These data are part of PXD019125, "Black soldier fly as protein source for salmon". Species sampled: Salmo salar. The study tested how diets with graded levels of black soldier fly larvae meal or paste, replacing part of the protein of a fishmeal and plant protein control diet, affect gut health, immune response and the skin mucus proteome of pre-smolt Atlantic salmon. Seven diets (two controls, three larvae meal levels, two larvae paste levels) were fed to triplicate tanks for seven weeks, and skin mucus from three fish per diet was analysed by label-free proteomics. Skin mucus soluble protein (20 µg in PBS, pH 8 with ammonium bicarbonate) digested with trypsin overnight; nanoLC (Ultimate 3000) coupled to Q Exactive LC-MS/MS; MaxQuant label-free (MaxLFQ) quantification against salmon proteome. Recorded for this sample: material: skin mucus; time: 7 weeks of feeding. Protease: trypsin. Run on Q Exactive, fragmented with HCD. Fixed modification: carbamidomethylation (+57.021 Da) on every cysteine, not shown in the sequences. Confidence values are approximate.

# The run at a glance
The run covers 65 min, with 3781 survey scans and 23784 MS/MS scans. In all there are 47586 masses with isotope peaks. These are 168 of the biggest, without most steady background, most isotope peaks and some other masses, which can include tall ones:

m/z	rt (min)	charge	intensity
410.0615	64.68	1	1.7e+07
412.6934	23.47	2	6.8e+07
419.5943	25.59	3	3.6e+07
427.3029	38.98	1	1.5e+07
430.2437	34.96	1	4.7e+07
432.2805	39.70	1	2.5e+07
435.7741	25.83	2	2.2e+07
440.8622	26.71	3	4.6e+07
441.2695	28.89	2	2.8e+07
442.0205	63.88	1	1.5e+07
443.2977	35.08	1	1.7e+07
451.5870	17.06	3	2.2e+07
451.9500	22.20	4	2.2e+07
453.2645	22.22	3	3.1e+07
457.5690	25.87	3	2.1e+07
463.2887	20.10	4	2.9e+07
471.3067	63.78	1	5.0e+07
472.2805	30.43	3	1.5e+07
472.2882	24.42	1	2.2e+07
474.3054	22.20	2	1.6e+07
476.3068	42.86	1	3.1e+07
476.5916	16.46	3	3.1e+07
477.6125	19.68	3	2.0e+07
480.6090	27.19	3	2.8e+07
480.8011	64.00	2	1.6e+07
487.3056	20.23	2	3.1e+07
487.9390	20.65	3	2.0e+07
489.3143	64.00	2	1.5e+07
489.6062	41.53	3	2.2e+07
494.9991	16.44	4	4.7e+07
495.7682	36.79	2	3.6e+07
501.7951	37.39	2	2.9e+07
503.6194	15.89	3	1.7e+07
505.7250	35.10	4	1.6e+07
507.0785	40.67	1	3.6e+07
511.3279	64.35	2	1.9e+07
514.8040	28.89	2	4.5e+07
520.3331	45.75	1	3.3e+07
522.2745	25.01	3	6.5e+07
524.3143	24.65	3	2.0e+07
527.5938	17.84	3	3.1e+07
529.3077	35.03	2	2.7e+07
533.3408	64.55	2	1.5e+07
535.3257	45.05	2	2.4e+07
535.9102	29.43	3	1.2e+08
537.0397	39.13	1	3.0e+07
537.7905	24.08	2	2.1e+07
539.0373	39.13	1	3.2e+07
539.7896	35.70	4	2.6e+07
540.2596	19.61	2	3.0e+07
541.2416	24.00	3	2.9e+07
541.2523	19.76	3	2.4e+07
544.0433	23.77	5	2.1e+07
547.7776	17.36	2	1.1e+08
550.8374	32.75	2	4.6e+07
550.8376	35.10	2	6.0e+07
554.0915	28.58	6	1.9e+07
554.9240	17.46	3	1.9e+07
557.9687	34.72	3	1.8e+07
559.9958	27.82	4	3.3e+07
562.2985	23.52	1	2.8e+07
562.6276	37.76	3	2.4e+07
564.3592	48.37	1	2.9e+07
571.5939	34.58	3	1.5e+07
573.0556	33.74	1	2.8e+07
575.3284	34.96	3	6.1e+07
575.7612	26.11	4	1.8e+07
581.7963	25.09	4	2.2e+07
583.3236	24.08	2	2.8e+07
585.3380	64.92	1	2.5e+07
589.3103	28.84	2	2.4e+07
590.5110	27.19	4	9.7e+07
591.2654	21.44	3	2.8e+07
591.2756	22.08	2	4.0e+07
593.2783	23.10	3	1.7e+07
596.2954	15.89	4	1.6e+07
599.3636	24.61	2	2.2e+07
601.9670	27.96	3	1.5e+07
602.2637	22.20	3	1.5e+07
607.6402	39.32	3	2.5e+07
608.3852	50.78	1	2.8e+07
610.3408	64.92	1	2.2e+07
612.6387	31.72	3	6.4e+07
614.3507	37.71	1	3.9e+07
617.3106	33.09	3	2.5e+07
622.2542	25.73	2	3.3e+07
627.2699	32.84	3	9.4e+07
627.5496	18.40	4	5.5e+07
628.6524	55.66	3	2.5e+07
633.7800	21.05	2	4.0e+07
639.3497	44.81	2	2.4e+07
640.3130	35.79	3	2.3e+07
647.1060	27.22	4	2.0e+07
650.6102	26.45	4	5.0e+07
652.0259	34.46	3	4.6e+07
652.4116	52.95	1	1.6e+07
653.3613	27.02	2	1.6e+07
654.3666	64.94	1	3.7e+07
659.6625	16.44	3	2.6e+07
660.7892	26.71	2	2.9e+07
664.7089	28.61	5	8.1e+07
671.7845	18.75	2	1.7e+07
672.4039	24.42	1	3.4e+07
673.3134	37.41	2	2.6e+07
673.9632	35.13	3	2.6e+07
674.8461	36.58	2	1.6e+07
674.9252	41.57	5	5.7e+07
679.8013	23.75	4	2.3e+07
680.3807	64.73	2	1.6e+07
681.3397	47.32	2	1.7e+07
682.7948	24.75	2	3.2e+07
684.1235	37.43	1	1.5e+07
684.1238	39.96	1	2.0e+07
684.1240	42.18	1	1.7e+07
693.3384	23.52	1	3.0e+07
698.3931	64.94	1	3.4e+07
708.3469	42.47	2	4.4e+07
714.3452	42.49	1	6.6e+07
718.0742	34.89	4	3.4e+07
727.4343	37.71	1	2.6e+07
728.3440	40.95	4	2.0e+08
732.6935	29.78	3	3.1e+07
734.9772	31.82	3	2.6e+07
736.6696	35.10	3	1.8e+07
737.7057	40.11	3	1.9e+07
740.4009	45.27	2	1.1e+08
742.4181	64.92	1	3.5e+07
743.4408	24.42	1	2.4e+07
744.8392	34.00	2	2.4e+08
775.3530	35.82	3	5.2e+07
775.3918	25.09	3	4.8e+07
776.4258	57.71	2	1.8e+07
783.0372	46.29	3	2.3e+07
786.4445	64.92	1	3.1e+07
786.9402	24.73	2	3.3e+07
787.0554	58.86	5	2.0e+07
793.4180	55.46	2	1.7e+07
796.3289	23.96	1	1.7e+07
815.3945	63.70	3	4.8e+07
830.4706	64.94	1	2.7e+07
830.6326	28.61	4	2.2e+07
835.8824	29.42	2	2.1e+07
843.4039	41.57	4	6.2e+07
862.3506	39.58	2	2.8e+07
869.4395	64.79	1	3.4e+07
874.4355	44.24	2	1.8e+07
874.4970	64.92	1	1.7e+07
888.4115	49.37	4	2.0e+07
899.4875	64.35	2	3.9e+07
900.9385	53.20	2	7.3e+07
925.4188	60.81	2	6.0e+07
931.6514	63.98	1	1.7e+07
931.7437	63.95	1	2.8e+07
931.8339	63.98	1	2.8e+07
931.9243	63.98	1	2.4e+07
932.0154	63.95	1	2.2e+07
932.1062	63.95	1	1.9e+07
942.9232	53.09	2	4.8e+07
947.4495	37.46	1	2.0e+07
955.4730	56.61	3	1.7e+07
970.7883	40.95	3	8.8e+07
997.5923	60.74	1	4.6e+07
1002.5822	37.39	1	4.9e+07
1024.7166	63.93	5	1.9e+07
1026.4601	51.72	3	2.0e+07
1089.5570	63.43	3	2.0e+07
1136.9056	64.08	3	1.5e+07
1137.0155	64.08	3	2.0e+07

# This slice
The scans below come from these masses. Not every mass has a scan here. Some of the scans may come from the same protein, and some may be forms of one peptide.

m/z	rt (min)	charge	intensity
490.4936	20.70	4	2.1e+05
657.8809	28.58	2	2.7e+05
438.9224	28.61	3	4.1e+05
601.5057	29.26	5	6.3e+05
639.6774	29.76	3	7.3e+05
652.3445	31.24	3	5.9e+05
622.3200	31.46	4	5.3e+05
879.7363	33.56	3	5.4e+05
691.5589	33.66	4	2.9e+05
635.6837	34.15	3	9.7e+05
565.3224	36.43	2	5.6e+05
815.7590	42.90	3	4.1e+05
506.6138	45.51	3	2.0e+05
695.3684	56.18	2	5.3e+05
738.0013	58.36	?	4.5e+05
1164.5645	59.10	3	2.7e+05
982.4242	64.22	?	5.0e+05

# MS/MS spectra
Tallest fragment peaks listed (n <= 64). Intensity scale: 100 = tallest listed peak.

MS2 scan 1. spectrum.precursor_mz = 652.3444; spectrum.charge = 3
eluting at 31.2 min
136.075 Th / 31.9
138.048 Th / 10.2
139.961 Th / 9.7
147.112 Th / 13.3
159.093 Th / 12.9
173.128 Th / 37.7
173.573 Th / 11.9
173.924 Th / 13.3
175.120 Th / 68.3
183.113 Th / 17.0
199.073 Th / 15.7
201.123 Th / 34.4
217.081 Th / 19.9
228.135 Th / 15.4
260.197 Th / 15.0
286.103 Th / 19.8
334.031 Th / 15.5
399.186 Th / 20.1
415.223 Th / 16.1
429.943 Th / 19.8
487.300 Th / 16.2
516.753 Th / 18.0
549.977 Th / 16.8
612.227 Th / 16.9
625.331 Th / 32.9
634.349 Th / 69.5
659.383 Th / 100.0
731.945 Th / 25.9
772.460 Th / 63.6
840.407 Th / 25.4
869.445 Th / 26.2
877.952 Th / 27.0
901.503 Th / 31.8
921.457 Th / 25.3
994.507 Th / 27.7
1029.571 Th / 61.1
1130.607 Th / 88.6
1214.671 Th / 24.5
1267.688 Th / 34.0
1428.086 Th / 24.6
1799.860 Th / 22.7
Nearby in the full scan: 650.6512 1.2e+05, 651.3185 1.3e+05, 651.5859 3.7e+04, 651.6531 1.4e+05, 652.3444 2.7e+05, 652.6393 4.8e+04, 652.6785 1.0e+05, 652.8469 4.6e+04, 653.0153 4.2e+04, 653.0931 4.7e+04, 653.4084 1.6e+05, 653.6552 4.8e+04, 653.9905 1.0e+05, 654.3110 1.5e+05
Proposed peptide: LSSELSAHTQEITALQAR (99%)
Protein: Ribosome-binding protein 1b isoform X1 (rrbp1b, A0A1S3L7Z5)
Assignments:
136.075 Th / 31.9 "?"
138.048 Th / 10.2 "?"
139.961 Th / 9.7 "?"
147.112 Th / 13.3 "?"
159.093 Th / 12.9 "?"
173.128 Th / 37.7 "a2"
173.573 Th / 11.9 "?"
173.924 Th / 13.3 "?"
175.120 Th / 68.3 "y1"
183.113 Th / 17.0 "b2-H2O"
199.073 Th / 15.7 "SE-H2O internal"
201.123 Th / 34.4 "b2"
217.081 Th / 19.9 "SE internal"
228.135 Th / 15.4 "?"
260.197 Th / 15.0 "?"
286.103 Th / 19.8 "?"
334.031 Th / 15.5 "?"
399.186 Th / 20.1 "b4-H2O"
415.223 Th / 16.1 "?"
429.943 Th / 19.8 "?"
487.300 Th / 16.2 "y4"
516.753 Th / 18.0 "?"
549.977 Th / 16.8 "?"
612.227 Th / 16.9 "?"
625.331 Th / 32.9 "y11-H2O^2"
634.349 Th / 69.5 "y11^2"
659.383 Th / 100.0 "y6"
731.945 Th / 25.9 "?"
772.460 Th / 63.6 "y7"
840.407 Th / 25.4 "?"
869.445 Th / 26.2 "y16-NH3^2"
877.952 Th / 27.0 "y16^2"
901.503 Th / 31.8 "y8"
921.457 Th / 25.3 "y17^2"
994.507 Th / 27.7 "?"
1029.571 Th / 61.1 "y9"
1130.607 Th / 88.6 "y10"
1214.671 Th / 24.5 "?"
1267.688 Th / 34.0 "y11"
1428.086 Th / 24.6 "?"
1799.860 Th / 22.7 "?"

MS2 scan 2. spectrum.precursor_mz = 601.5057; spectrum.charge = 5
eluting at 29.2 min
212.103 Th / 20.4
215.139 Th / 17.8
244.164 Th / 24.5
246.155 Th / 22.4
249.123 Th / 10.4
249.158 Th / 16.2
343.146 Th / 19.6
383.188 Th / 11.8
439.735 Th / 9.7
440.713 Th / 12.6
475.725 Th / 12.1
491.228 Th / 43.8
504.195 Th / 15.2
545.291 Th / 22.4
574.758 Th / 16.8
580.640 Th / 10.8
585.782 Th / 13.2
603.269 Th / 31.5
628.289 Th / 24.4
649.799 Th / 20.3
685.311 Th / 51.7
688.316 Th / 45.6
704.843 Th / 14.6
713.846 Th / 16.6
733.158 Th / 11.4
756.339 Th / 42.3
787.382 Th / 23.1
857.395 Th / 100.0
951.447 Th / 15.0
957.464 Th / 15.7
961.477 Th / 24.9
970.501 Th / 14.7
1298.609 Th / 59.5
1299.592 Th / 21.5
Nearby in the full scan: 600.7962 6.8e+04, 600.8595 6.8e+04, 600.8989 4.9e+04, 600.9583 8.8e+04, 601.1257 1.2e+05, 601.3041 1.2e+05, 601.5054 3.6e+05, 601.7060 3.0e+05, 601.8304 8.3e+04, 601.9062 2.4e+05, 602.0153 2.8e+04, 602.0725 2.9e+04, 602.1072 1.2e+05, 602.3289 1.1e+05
Proposed peptide: ALNDHHVYLEGTLLKPNMVTAGHSCPK picked at isotope +1 (90%)
Protein: Fructose-bisphosphate aldolase (ALDOB, O73866)
Assignments:
212.103 Th / 20.4 "PN internal"
215.139 Th / 17.8 "TL internal"
244.164 Th / 24.5 "y2"
246.155 Th / 22.4 "?"
249.123 Th / 10.4 "?"
249.158 Th / 16.2 "?"
343.146 Th / 19.6 "PNM internal"
383.188 Th / 11.8 "?"
439.735 Th / 9.7 "?"
440.713 Th / 12.6 "?"
475.725 Th / 12.1 "b8^2"
491.228 Th / 43.8 "y4"
504.195 Th / 15.2 "NDHH internal"
545.291 Th / 22.4 "?"
574.758 Th / 16.8 "?"
580.640 Th / 10.8 "?"
585.782 Th / 13.2 "?"
603.269 Th / 31.5 "?"
628.289 Th / 24.4 "y5"
649.799 Th / 20.3 "y12^2"
685.311 Th / 51.7 "y6"
688.316 Th / 45.6 "b6"
704.843 Th / 14.6 "y13-H2O^2"
713.846 Th / 16.6 "y13^2"
733.158 Th / 11.4 "?"
756.339 Th / 42.3 "y7"
787.382 Th / 23.1 "b7"
857.395 Th / 100.0 "y8"
951.447 Th / 15.0 "?"
957.464 Th / 15.7 "?"
961.477 Th / 24.9 "y18-H2O^2"
970.501 Th / 14.7 "y18^2"
1298.609 Th / 59.5 "y12"
1299.592 Th / 21.5 "?"

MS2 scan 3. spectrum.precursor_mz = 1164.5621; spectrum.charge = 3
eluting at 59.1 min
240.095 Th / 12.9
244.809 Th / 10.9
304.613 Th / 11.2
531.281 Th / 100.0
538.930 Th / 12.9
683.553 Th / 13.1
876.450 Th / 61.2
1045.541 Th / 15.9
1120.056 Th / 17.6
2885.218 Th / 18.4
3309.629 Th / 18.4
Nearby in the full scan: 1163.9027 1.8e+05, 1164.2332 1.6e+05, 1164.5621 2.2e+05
Proposed peptide: FLQQ[Deamidated]DYETLLQGCLESGKLFQDPTFPAESK picked at isotope +1 (20%); or FLQ[Deamidated]QDYETLLQGCLESGKLFQDPTFPAESK picked at isotope +1 (15%); or FLQQDYETLLQGCLESGKLFQDPTFPAESK picked at isotope +2 (10%); or FLQQDYETLLQ[Deamidated]GCLESGKLFQDPTFPAESK picked at isotope +1 (5%)
Protein: Calpain-2 catalytic subunit isoform X1 (LOC106578801, A0ABM3DHF7), if the peptide is right
Assignments, assuming the first:
240.095 Th / 12.9 "?"
244.809 Th / 10.9 "?"
304.613 Th / 11.2 "?"
531.281 Th / 100.0 "y5"
538.930 Th / 12.9 "?"
683.553 Th / 13.1 "?"
876.450 Th / 61.2 "y8"
1045.541 Th / 15.9 "?"
1120.056 Th / 17.6 "y20^2"
2885.218 Th / 18.4 "?"
3309.629 Th / 18.4 "?"

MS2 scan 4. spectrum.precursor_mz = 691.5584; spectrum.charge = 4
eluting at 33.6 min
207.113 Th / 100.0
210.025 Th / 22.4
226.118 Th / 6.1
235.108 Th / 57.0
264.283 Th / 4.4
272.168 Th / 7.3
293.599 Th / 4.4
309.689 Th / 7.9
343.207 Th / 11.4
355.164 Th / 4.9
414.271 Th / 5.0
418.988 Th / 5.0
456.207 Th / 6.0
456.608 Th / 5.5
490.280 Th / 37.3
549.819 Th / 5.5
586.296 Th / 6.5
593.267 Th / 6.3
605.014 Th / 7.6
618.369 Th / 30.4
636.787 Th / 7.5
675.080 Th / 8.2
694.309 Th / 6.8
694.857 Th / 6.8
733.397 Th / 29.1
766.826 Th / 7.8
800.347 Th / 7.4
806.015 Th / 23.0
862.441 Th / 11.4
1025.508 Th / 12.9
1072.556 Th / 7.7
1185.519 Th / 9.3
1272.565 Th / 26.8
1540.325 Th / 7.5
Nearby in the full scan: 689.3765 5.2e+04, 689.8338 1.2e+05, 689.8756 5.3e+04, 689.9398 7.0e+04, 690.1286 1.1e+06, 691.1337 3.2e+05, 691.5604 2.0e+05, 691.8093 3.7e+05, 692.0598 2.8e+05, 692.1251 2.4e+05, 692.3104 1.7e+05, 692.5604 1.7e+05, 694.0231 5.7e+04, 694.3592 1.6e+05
Proposed peptide: SFIPDKDEHYCVSCYEDKFAPR (99%)
Protein: Four and a half LIM domains protein 3 (fhl3a, A0A1S3P3N6)
Assignments:
207.113 Th / 100.0 "a2"
210.025 Th / 22.4 "?"
226.118 Th / 6.1 "?"
235.108 Th / 57.0 "b2"
264.283 Th / 4.4 "?"
272.168 Th / 7.3 "y2"
293.599 Th / 4.4 "?"
309.689 Th / 7.9 "y5^2"
343.207 Th / 11.4 "y3"
355.164 Th / 4.9 "?"
414.271 Th / 5.0 "?"
418.988 Th / 5.0 "?"
456.207 Th / 6.0 "PDKD internal"
456.608 Th / 5.5 "?"
490.280 Th / 37.3 "y4"
549.819 Th / 5.5 "?"
586.296 Th / 6.5 "?"
593.267 Th / 6.3 "y9^2"
605.014 Th / 7.6 "?"
618.369 Th / 30.4 "y5"
636.787 Th / 7.5 "y10^2"
675.080 Th / 8.2 "?"
694.309 Th / 6.8 "?"
694.857 Th / 6.8 "?"
733.397 Th / 29.1 "y6"
766.826 Th / 7.8 "?"
800.347 Th / 7.4 "?"
806.015 Th / 23.0 "y19^3"
862.441 Th / 11.4 "y7"
1025.508 Th / 12.9 "y8"
1072.556 Th / 7.7 "?"
1185.519 Th / 9.3 "y9"
1272.565 Th / 26.8 "y10"
1540.325 Th / 7.5 "?"

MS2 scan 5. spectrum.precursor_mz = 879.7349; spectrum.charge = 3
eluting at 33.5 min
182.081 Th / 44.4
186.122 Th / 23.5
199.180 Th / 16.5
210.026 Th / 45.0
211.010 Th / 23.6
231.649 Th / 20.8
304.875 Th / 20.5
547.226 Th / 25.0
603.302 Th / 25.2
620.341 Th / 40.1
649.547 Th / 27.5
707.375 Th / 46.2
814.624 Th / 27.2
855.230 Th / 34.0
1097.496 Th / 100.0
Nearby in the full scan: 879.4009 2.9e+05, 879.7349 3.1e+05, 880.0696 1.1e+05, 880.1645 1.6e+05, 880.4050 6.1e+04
Proposed peptide: GKYTAVSSDDQASMQSLHTANYVY picked at isotope +1 (45%); or GKYTAVSSDDQASMQSLHTAN[Deamidated]YVY (10%)
Protein: Fructose-bisphosphate aldolase (ALDOB, O73866), if the peptide is right
Assignments, assuming the first:
182.081 Th / 44.4 "y1"
186.122 Th / 23.5 "b2"
199.180 Th / 16.5 "?"
210.026 Th / 45.0 "?"
211.010 Th / 23.6 "?"
231.649 Th / 20.8 "?"
304.875 Th / 20.5 "?"
547.226 Th / 25.0 "?"
603.302 Th / 25.2 "?"
620.341 Th / 40.1 "b6"
649.547 Th / 27.5 "?"
707.375 Th / 46.2 "b7"
814.624 Th / 27.2 "?"
855.230 Th / 34.0 "?"
1097.496 Th / 100.0 "?"

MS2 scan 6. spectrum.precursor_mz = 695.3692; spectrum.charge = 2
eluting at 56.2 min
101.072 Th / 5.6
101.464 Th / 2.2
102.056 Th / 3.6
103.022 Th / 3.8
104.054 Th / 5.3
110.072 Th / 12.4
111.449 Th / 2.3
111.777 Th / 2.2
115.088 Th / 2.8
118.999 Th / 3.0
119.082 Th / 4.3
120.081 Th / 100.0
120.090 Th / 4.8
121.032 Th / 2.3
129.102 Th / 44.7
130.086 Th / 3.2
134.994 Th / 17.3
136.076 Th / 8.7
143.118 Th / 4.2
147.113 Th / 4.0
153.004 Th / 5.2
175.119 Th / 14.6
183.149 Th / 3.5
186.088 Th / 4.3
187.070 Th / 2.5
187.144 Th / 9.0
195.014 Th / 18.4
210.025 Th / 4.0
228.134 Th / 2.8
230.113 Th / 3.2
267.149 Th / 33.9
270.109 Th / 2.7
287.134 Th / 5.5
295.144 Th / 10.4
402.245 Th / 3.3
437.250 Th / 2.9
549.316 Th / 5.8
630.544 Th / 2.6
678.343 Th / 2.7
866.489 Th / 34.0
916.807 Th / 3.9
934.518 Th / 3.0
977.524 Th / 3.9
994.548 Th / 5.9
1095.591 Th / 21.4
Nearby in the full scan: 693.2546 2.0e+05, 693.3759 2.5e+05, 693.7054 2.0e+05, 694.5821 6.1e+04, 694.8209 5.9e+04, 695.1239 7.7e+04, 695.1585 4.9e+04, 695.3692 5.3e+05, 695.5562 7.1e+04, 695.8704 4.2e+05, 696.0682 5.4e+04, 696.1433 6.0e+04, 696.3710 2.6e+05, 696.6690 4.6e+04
Proposed peptide: FFTQGIFFNLR (99%)
Protein: A-kinase anchor protein 12b isoform X1 (akap12b, A0A1S3S9S3)
Assignments:
101.072 Th / 5.6 "immonium Q"
101.464 Th / 2.2 "?"
102.056 Th / 3.6 "?"
103.022 Th / 3.8 "?"
104.054 Th / 5.3 "?"
110.072 Th / 12.4 "?"
111.449 Th / 2.3 "?"
111.777 Th / 2.2 "?"
115.088 Th / 2.8 "?"
118.999 Th / 3.0 "?"
119.082 Th / 4.3 "?"
120.081 Th / 100.0 "immonium F"
120.090 Th / 4.8 "?"
121.032 Th / 2.3 "?"
129.102 Th / 44.7 "?"
130.086 Th / 3.2 "?"
134.994 Th / 17.3 "?"
136.076 Th / 8.7 "?"
143.118 Th / 4.2 "?"
147.113 Th / 4.0 "?"
153.004 Th / 5.2 "?"
175.119 Th / 14.6 "y1"
183.149 Th / 3.5 "?"
186.088 Th / 4.3 "QG internal"
187.070 Th / 2.5 "?"
187.144 Th / 9.0 "?"
195.014 Th / 18.4 "?"
210.025 Th / 4.0 "?"
228.134 Th / 2.8 "NL internal"
230.113 Th / 3.2 "TQ internal"
267.149 Th / 33.9 "a2"
270.109 Th / 2.7 "?"
287.134 Th / 5.5 "TQG internal"
295.144 Th / 10.4 "b2"
402.245 Th / 3.3 "y3"
437.250 Th / 2.9 "?"
549.316 Th / 5.8 "y4"
630.544 Th / 2.6 "?"
678.343 Th / 2.7 "?"
866.489 Th / 34.0 "y7"
916.807 Th / 3.9 "?"
934.518 Th / 3.0 "?"
977.524 Th / 3.9 "y8-NH3"
994.548 Th / 5.9 "y8"
1095.591 Th / 21.4 "y9"

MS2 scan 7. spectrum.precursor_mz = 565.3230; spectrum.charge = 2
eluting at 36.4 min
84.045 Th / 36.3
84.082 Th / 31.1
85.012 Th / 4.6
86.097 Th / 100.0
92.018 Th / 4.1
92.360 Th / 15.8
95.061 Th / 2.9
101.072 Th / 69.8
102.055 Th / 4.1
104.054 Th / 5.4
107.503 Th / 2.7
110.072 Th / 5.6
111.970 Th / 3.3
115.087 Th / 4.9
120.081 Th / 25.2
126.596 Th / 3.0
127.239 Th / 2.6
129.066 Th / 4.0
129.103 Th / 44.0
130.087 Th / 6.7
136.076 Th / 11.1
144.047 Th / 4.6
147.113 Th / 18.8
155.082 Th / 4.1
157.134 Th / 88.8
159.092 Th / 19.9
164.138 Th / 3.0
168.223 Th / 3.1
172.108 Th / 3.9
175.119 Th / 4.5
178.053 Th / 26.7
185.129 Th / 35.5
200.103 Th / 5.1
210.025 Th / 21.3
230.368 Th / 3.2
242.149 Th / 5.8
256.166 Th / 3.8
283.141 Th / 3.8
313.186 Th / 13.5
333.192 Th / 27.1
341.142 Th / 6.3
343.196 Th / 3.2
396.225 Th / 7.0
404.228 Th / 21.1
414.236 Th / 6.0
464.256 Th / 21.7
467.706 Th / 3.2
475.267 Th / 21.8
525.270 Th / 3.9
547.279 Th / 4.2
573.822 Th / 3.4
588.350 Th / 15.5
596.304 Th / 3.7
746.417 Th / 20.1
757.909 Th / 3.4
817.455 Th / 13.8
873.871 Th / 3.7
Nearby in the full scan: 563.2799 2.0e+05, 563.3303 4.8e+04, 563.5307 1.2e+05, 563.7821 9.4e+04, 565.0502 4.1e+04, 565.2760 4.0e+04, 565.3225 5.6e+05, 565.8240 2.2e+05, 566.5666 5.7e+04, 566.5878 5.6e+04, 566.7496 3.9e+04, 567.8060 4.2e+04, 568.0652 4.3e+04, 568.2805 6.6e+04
Proposed peptide: ALQASALAAWK (99%)
Protein: Fructose-bisphosphate aldolase (ALDOB, O73866)
Assignments:
84.045 Th / 36.3 "immonium Q-NH3"
84.082 Th / 31.1 "immonium K-NH3"
85.012 Th / 4.6 "?"
86.097 Th / 100.0 "immonium L/I"
92.018 Th / 4.1 "?"
92.360 Th / 15.8 "?"
95.061 Th / 2.9 "?"
101.072 Th / 69.8 "immonium Q"
102.055 Th / 4.1 "?"
104.054 Th / 5.4 "?"
107.503 Th / 2.7 "?"
110.072 Th / 5.6 "?"
111.970 Th / 3.3 "?"
115.087 Th / 4.9 "?"
120.081 Th / 25.2 "?"
126.596 Th / 3.0 "?"
127.239 Th / 2.6 "?"
129.066 Th / 4.0 "?"
129.103 Th / 44.0 "y1-H2O"
130.087 Th / 6.7 "y1-NH3"
136.076 Th / 11.1 "?"
144.047 Th / 4.6 "?"
147.113 Th / 18.8 "y1"
155.082 Th / 4.1 "?"
157.134 Th / 88.8 "a2"
159.092 Th / 19.9 "immonium W"
164.138 Th / 3.0 "?"
168.223 Th / 3.1 "?"
172.108 Th / 3.9 "QA-CO internal"
175.119 Th / 4.5 "?"
178.053 Th / 26.7 "?"
185.129 Th / 35.5 "b2"
200.103 Th / 5.1 "QA internal"
210.025 Th / 21.3 "?"
230.368 Th / 3.2 "?"
242.149 Th / 5.8 "LQ internal"
256.166 Th / 3.8 "ALA internal"
283.141 Th / 3.8 "?"
313.186 Th / 13.5 "b3"
333.192 Th / 27.1 "y2"
341.142 Th / 6.3 "?"
343.196 Th / 3.2 "ASAL internal"
396.225 Th / 7.0 "?"
404.228 Th / 21.1 "y3"
414.236 Th / 6.0 "?"
464.256 Th / 21.7 "y9-H2O^2"
467.706 Th / 3.2 "?"
475.267 Th / 21.8 "y4"
525.270 Th / 3.9 "b6-NH3"
547.279 Th / 4.2 "?"
573.822 Th / 3.4 "?"
588.350 Th / 15.5 "y5"
596.304 Th / 3.7 "?"
746.417 Th / 20.1 "y7"
757.909 Th / 3.4 "?"
817.455 Th / 13.8 "y8"
873.871 Th / 3.7 "?"

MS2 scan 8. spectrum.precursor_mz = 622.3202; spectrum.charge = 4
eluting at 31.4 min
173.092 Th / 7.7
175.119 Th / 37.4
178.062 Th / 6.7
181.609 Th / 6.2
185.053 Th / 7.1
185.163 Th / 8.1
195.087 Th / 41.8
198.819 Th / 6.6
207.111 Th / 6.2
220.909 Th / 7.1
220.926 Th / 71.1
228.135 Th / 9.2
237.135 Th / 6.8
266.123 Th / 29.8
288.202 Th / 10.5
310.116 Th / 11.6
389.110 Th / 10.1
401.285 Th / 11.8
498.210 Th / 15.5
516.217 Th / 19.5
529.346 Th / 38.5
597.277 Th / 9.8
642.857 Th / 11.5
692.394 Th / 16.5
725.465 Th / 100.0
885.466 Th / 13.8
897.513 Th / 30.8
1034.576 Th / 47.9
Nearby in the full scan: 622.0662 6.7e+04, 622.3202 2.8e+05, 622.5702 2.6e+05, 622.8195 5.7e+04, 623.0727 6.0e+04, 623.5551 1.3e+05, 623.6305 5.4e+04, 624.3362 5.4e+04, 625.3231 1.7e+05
Proposed peptide: GHAYSVTGAEEVHLHGDPVQLIR picked at isotope +1 (99%)
Protein: Calpain-2 catalytic subunit isoform X1 (LOC106578801, A0ABM3DHF7)
Assignments:
173.092 Th / 7.7 "?"
175.119 Th / 37.4 "y1"
178.062 Th / 6.7 "?"
181.609 Th / 6.2 "?"
185.053 Th / 7.1 "?"
185.163 Th / 8.1 "?"
195.087 Th / 41.8 "b2"
198.819 Th / 6.6 "?"
207.111 Th / 6.2 "?"
220.909 Th / 7.1 "?"
220.926 Th / 71.1 "?"
228.135 Th / 9.2 "VQ internal"
237.135 Th / 6.8 "VH internal"
266.123 Th / 29.8 "b3"
288.202 Th / 10.5 "y2"
310.116 Th / 11.6 "HGD internal"
389.110 Th / 10.1 "?"
401.285 Th / 11.8 "y3"
498.210 Th / 15.5 "b5-H2O"
516.217 Th / 19.5 "b5"
529.346 Th / 38.5 "y4"
597.277 Th / 9.8 "b6-H2O"
642.857 Th / 11.5 "y11^2"
692.394 Th / 16.5 "y12^2"
725.465 Th / 100.0 "y6"
885.466 Th / 13.8 "y16^2"
897.513 Th / 30.8 "y8"
1034.576 Th / 47.9 "y9"

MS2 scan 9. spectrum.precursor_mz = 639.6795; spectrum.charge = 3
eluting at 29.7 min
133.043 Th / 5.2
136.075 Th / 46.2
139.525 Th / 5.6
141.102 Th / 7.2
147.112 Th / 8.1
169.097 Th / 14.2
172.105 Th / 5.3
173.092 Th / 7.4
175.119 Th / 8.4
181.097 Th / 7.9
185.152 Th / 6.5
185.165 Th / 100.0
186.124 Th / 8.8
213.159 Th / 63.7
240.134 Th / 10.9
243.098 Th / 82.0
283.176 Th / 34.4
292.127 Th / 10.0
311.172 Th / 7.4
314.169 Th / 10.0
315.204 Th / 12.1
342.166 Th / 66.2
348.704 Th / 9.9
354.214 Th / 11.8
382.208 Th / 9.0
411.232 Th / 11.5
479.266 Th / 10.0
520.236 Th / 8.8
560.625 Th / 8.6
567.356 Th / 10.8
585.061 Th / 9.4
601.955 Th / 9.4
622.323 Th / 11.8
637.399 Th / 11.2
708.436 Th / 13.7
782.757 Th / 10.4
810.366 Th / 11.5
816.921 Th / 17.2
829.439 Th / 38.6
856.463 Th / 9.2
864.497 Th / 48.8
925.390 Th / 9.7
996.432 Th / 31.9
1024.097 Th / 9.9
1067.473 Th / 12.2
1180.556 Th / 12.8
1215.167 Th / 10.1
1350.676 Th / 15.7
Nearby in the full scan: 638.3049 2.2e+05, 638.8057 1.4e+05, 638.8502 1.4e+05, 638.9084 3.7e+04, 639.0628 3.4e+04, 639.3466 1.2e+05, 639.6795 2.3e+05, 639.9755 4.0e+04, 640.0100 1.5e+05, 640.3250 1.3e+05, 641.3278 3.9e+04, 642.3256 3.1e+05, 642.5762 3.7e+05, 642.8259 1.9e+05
Proposed peptide: IVAPGKGILAADESTGTMGK picked at isotope +1 (90%)
Protein: Fructose-bisphosphate aldolase (ALDOB, O73866)
Assignments:
133.043 Th / 5.2 "?"
136.075 Th / 46.2 "?"
139.525 Th / 5.6 "?"
141.102 Th / 7.2 "?"
147.112 Th / 8.1 "y1"
169.097 Th / 14.2 "?"
172.105 Th / 5.3 "?"
173.092 Th / 7.4 "?"
175.119 Th / 8.4 "?"
181.097 Th / 7.9 "?"
185.152 Th / 6.5 "?"
185.165 Th / 100.0 "a2"
186.124 Th / 8.8 "y2-H2O"
213.159 Th / 63.7 "b2"
240.134 Th / 10.9 "?"
243.098 Th / 82.0 "?"
283.176 Th / 34.4 "PGK internal"
292.127 Th / 10.0 "?"
311.172 Th / 7.4 "?"
314.169 Th / 10.0 "?"
315.204 Th / 12.1 "?"
342.166 Th / 66.2 "?"
348.704 Th / 9.9 "?"
354.214 Th / 11.8 "APGK internal"
382.208 Th / 9.0 "?"
411.232 Th / 11.5 "?"
479.266 Th / 10.0 "?"
520.236 Th / 8.8 "?"
560.625 Th / 8.6 "?"
567.356 Th / 10.8 "?"
585.061 Th / 9.4 "?"
601.955 Th / 9.4 "?"
622.323 Th / 11.8 "?"
637.399 Th / 11.2 "?"
708.436 Th / 13.7 "?"
782.757 Th / 10.4 "?"
810.366 Th / 11.5 "y8"
816.921 Th / 17.2 "y17^2"
829.439 Th / 38.6 "?"
856.463 Th / 9.2 "?"
864.497 Th / 48.8 "?"
925.390 Th / 9.7 "y9"
996.432 Th / 31.9 "y10"
1024.097 Th / 9.9 "?"
1067.473 Th / 12.2 "y11"
1180.556 Th / 12.8 "y12"
1215.167 Th / 10.1 "?"
1350.676 Th / 15.7 "y14"

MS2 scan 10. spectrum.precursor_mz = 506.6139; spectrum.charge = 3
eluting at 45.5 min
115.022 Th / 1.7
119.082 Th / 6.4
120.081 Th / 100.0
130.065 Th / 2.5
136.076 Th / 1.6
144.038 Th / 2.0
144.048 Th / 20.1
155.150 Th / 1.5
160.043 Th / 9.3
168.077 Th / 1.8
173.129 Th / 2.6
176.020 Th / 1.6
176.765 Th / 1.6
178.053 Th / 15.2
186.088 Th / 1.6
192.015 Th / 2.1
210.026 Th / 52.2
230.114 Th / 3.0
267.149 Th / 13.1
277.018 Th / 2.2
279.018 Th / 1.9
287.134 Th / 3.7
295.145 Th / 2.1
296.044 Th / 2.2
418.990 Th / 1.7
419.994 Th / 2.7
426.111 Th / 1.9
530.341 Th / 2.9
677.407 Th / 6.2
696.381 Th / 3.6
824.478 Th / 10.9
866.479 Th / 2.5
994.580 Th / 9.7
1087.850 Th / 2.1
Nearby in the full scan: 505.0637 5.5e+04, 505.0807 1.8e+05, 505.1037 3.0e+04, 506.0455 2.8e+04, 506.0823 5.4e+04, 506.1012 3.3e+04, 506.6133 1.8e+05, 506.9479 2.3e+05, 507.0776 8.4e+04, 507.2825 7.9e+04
Against scan 6, this peptide measures about 128.10 Da heavier. Shared peaks include scan 6's b2. Shifted by that mass: scan 6's y3 to 530.34 (y4 here), y4 to 677.41 (y5 here), y7 to 994.58 (y8 here).
Proposed peptide: FFTQGIFFNLRK (90%)
Protein: A-kinase anchor protein 12b isoform X1 (akap12b, A0A1S3S9S3)
Assignments:
115.022 Th / 1.7 "?"
119.082 Th / 6.4 "?"
120.081 Th / 100.0 "immonium F"
130.065 Th / 2.5 "?"
136.076 Th / 1.6 "?"
144.038 Th / 2.0 "?"
144.048 Th / 20.1 "?"
155.150 Th / 1.5 "?"
160.043 Th / 9.3 "?"
168.077 Th / 1.8 "?"
173.129 Th / 2.6 "?"
176.020 Th / 1.6 "?"
176.765 Th / 1.6 "?"
178.053 Th / 15.2 "?"
186.088 Th / 1.6 "QG internal"
192.015 Th / 2.1 "?"
210.026 Th / 52.2 "?"
230.114 Th / 3.0 "TQ internal"
267.149 Th / 13.1 "a2"
277.018 Th / 2.2 "?"
279.018 Th / 1.9 "?"
287.134 Th / 3.7 "TQG internal"
295.145 Th / 2.1 "b2"
296.044 Th / 2.2 "?"
418.990 Th / 1.7 "?"
419.994 Th / 2.7 "?"
426.111 Th / 1.9 "?"
530.341 Th / 2.9 "y4"
677.407 Th / 6.2 "y5"
696.381 Th / 3.6 "?"
824.478 Th / 10.9 "y6"
866.479 Th / 2.5 "?"
994.580 Th / 9.7 "y8"
1087.850 Th / 2.1 "?"

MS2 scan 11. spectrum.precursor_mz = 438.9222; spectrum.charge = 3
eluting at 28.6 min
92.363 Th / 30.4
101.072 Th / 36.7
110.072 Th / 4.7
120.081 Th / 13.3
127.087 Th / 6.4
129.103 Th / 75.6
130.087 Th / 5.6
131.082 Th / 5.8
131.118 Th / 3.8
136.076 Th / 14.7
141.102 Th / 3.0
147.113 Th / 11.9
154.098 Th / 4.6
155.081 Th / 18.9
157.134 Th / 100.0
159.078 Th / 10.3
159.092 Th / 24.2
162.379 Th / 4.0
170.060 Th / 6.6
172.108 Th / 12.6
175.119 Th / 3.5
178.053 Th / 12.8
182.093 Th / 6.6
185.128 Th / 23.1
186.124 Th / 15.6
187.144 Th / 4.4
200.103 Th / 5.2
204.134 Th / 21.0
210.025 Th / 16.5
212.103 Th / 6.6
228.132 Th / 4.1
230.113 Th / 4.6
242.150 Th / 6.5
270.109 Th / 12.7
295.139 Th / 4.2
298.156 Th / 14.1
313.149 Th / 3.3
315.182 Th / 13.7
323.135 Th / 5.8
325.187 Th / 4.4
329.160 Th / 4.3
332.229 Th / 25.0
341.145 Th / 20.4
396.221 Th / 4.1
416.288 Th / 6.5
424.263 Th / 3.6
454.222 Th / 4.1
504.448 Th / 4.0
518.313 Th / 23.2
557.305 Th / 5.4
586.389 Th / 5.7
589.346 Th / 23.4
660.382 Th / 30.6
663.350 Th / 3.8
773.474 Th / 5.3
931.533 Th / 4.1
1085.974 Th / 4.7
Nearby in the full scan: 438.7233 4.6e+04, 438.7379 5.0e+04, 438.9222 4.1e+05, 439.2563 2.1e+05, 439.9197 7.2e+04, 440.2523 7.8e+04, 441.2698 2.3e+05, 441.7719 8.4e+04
Compared with scan 7, this peptide measures about 185.11 Da heavier. The peaks in common include scan 7's b2 and y1. Shifted by that mass: scan 7's y2 to 518.31 (y4 here), y3 to 589.35 (y5 here), y4 to 660.38 (y6 here), y5 to 773.47 (y7 here), y7 to 931.53 (y9 here).
Proposed peptide: ALQASALAAWKGK (99%)
Protein: Fructose-bisphosphate aldolase (ALDOB, O73866)
Assignments:
92.363 Th / 30.4 "?"
101.072 Th / 36.7 "immonium Q"
110.072 Th / 4.7 "?"
120.081 Th / 13.3 "?"
127.087 Th / 6.4 "?"
129.103 Th / 75.6 "y1-H2O"
130.087 Th / 5.6 "y1-NH3"
131.082 Th / 5.8 "AS-CO internal"
131.118 Th / 3.8 "?"
136.076 Th / 14.7 "?"
141.102 Th / 3.0 "?"
147.113 Th / 11.9 "y1"
154.098 Th / 4.6 "?"
155.081 Th / 18.9 "?"
157.134 Th / 100.0 "a2"
159.078 Th / 10.3 "AS internal"
159.092 Th / 24.2 "immonium W"
162.379 Th / 4.0 "?"
170.060 Th / 6.6 "?"
172.108 Th / 12.6 "QA-CO internal"
175.119 Th / 3.5 "?"
178.053 Th / 12.8 "?"
182.093 Th / 6.6 "?"
185.128 Th / 23.1 "b2"
186.124 Th / 15.6 "y2-H2O"
187.144 Th / 4.4 "?"
200.103 Th / 5.2 "QA internal"
204.134 Th / 21.0 "y2"
210.025 Th / 16.5 "?"
212.103 Th / 6.6 "ASA-H2O internal"
228.132 Th / 4.1 "?"
230.113 Th / 4.6 "ASA internal"
242.150 Th / 6.5 "LQ internal"
270.109 Th / 12.7 "?"
295.139 Th / 4.2 "?"
298.156 Th / 14.1 "?"
313.149 Th / 3.3 "?"
315.182 Th / 13.7 "WK internal"
323.135 Th / 5.8 "?"
325.187 Th / 4.4 "?"
329.160 Th / 4.3 "AAW internal"
332.229 Th / 25.0 "y3"
341.145 Th / 20.4 "?"
396.221 Th / 4.1 "?"
416.288 Th / 6.5 "?"
424.263 Th / 3.6 "?"
454.222 Th / 4.1 "?"
504.448 Th / 4.0 "?"
518.313 Th / 23.2 "y4"
557.305 Th / 5.4 "y11-NH3^2"
586.389 Th / 5.7 "?"
589.346 Th / 23.4 "y5"
660.382 Th / 30.6 "y6"
663.350 Th / 3.8 "?"
773.474 Th / 5.3 "y7"
931.533 Th / 4.1 "y9"
1085.974 Th / 4.7 "?"

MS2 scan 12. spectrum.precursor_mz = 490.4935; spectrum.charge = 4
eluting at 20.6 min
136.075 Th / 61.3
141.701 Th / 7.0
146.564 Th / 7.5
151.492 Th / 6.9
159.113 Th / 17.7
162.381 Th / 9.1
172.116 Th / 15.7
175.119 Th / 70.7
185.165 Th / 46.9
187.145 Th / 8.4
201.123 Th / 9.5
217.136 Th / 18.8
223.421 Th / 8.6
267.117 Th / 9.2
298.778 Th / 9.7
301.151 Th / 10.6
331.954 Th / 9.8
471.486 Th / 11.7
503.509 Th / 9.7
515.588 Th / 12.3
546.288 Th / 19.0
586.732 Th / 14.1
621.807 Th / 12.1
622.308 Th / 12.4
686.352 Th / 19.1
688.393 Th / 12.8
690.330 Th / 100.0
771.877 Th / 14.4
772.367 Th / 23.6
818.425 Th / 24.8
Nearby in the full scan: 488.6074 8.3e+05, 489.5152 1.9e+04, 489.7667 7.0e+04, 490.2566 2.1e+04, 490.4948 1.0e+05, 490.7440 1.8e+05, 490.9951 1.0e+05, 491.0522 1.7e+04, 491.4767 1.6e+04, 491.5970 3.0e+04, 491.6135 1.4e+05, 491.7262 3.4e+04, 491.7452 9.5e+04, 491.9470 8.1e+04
Proposed peptide: unknown

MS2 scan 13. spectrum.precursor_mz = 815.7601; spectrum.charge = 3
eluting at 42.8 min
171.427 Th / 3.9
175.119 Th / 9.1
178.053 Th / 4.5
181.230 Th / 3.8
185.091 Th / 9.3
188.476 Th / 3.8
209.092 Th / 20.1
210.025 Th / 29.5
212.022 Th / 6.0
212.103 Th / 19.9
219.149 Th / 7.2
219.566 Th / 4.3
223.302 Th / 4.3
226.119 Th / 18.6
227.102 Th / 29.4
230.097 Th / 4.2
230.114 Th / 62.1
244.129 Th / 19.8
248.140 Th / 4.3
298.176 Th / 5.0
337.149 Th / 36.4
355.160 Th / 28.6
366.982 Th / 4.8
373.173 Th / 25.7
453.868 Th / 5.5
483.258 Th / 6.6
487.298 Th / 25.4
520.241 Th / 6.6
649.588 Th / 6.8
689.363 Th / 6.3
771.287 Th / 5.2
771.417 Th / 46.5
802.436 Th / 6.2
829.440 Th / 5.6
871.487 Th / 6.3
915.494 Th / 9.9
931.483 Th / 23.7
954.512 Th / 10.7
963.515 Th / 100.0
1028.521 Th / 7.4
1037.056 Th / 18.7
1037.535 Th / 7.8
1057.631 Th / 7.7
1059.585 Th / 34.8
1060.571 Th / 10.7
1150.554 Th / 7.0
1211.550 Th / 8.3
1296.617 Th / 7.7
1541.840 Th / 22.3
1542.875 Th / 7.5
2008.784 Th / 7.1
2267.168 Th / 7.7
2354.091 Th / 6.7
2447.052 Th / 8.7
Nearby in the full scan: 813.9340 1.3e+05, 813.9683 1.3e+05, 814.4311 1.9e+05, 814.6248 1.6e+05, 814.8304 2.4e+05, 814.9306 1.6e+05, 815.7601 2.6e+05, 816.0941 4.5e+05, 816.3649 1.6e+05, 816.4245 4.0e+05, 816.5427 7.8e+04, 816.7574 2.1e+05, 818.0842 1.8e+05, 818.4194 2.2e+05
Proposed peptide: [Acetyl]-TTQFPSLSPEQKKELSDIAQR (99%)
Protein: Fructose-bisphosphate aldolase (ALDOB, O73866)
Assignments:
171.427 Th / 3.9 "?"
175.119 Th / 9.1 "y1"
178.053 Th / 4.5 "?"
181.230 Th / 3.8 "?"
185.091 Th / 9.3 "PS internal"
188.476 Th / 3.8 "?"
209.092 Th / 20.1 "?"
210.025 Th / 29.5 "?"
212.022 Th / 6.0 "?"
212.103 Th / 19.9 "TQ-H2O internal"
219.149 Th / 7.2 "?"
219.566 Th / 4.3 "?"
223.302 Th / 4.3 "?"
226.119 Th / 18.6 "?"
227.102 Th / 29.4 "b2-H2O"
230.097 Th / 4.2 "?"
230.114 Th / 62.1 "TQ internal"
244.129 Th / 19.8 "?"
248.140 Th / 4.3 "?"
298.176 Th / 5.0 "PSL internal"
337.149 Th / 36.4 "?"
355.160 Th / 28.6 "b3-H2O"
366.982 Th / 4.8 "?"
373.173 Th / 25.7 "b3"
453.868 Th / 5.5 "?"
483.258 Th / 6.6 "PEQK internal"
487.298 Th / 25.4 "y4"
520.241 Th / 6.6 "b4"
649.588 Th / 6.8 "?"
689.363 Th / 6.3 "y6"
771.287 Th / 5.2 "?"
771.417 Th / 46.5 "y13^2"
802.436 Th / 6.2 "y7"
829.440 Th / 5.6 "?"
871.487 Th / 6.3 "y15^2"
915.494 Th / 9.9 "?"
931.483 Th / 23.7 "y8"
954.512 Th / 10.7 "y17-H2O^2"
963.515 Th / 100.0 "y17^2"
1028.521 Th / 7.4 "y18-NH3^2"
1037.056 Th / 18.7 "y18^2"
1037.535 Th / 7.8 "?"
1057.631 Th / 7.7 "?"
1059.585 Th / 34.8 "y9"
1060.571 Th / 10.7 "?"
1150.554 Th / 7.0 "?"
1211.550 Th / 8.3 "?"
1296.617 Th / 7.7 "?"
1541.840 Th / 22.3 "y13"
1542.875 Th / 7.5 "?"
2008.784 Th / 7.1 "?"
2267.168 Th / 7.7 "?"
2354.091 Th / 6.7 "?"
2447.052 Th / 8.7 "?"

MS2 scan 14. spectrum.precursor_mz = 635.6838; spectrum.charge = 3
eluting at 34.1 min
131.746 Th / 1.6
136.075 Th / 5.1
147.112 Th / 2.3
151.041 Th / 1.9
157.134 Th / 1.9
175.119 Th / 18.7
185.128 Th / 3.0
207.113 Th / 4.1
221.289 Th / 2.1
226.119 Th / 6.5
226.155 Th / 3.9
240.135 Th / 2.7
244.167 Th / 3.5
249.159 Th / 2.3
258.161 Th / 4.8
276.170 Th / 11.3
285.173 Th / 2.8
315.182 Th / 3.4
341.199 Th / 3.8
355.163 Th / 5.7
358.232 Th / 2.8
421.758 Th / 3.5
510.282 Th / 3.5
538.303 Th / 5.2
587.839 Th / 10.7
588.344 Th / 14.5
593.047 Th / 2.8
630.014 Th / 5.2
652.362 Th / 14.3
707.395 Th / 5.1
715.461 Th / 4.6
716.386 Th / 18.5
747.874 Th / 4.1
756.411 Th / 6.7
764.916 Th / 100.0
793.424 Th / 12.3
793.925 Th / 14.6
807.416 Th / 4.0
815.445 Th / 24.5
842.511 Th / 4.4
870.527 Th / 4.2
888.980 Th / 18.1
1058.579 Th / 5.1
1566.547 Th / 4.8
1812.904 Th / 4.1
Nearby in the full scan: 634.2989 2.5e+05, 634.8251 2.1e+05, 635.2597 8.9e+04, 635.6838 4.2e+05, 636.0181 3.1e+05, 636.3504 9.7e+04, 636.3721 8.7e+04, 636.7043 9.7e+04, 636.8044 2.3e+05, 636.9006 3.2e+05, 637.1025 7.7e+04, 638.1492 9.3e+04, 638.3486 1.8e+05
Proposed peptide: KFTPQEVGMATVTALRR (99%)
Protein: Fructose-bisphosphate aldolase (ALDOB, O73866)
Assignments:
131.746 Th / 1.6 "?"
136.075 Th / 5.1 "?"
147.112 Th / 2.3 "?"
151.041 Th / 1.9 "?"
157.134 Th / 1.9 "AL-CO internal"
175.119 Th / 18.7 "y1"
185.128 Th / 3.0 "AL internal"
207.113 Th / 4.1 "?"
221.289 Th / 2.1 "?"
226.119 Th / 6.5 "PQ internal"
226.155 Th / 3.9 "?"
240.135 Th / 2.7 "?"
244.167 Th / 3.5 "?"
249.159 Th / 2.3 "?"
258.161 Th / 4.8 "b2-H2O"
276.170 Th / 11.3 "b2"
285.173 Th / 2.8 "?"
315.182 Th / 3.4 "?"
341.199 Th / 3.8 "?"
355.163 Th / 5.7 "PQE internal"
358.232 Th / 2.8 "y6^2"
421.758 Th / 3.5 "?"
510.282 Th / 3.5 "y14^3"
538.303 Th / 5.2 "y10^2"
587.839 Th / 10.7 "y11^2"
588.344 Th / 14.5 "y11^2 iso1"
593.047 Th / 2.8 "?"
630.014 Th / 5.2 "prec-NH3^3"
652.362 Th / 14.3 "y12^2"
707.395 Th / 5.1 "y13-H2O^2"
715.461 Th / 4.6 "y6"
716.386 Th / 18.5 "y13^2"
747.874 Th / 4.1 "?"
756.411 Th / 6.7 "y14-NH3^2"
764.916 Th / 100.0 "y14^2"
793.424 Th / 12.3 "?"
793.925 Th / 14.6 "?"
807.416 Th / 4.0 "?"
815.445 Th / 24.5 "y15^2"
842.511 Th / 4.4 "?"
870.527 Th / 4.2 "y8-NH3"
888.980 Th / 18.1 "y16^2"
1058.579 Th / 5.1 "y10-NH3"
1566.547 Th / 4.8 "?"
1812.904 Th / 4.1 "?"

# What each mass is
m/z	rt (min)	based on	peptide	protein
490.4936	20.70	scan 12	unassigned	-
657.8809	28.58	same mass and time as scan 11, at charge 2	ALQASALAAWKGK	ALDOB
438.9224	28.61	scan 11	ALQASALAAWKGK	ALDOB
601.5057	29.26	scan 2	ALNDHHVYLEGTLLKPNMVTAGHSCPK picked at isotope +1	ALDOB
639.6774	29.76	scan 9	IVAPGKGILAADESTGTMGK picked at isotope +1	ALDOB
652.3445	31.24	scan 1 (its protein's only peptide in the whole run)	LSSELSAHTQEITALQAR	rrbp1b (rests on one peptide)
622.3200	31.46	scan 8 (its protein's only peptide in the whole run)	GHAYSVTGAEEVHLHGDPVQLIR picked at isotope +1	Calpain-2 catalytic subunit isoform X1 (A0ABM3DHF7) (rests on one peptide)
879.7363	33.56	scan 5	GKYTAVSSDDQASMQSLHTANYVY picked at isotope +1 (only a guess)	ALDOB, if the peptide is right
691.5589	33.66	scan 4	SFIPDKDEHYCVSCYEDKFAPR	fhl3a
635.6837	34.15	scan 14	KFTPQEVGMATVTALRR	ALDOB
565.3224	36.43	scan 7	ALQASALAAWK	ALDOB
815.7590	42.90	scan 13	[Acetyl]-TTQFPSLSPEQKKELSDIAQR	ALDOB
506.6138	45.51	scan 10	FFTQGIFFNLRK	akap12b
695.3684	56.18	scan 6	FFTQGIFFNLR	akap12b
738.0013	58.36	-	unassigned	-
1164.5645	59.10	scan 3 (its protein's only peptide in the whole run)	FLQQ[Deamidated]DYETLLQGCLESGKLFQDPTFPAESK picked at isotope +1 (only a guess)	Calpain-2 catalytic subunit isoform X1 (A0ABM3DHF7), if the peptide is right (rests on one peptide)
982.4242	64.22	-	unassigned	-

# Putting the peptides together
- Scans 2, 7, 9, 11, 13 and 14: 6 peptides of Fructose-bisphosphate aldolase (ALDOB, O73866). These scans cover residues 2-42, 214-257 and 303-315 of its 362 residues. Scan 5 may belong here too.
- Scans 6 and 10: 2 peptides of A-kinase anchor protein 12b isoform X1 (akap12b, A0A1S3S9S3). These scans cover residues 267-278 of its 1593 residues.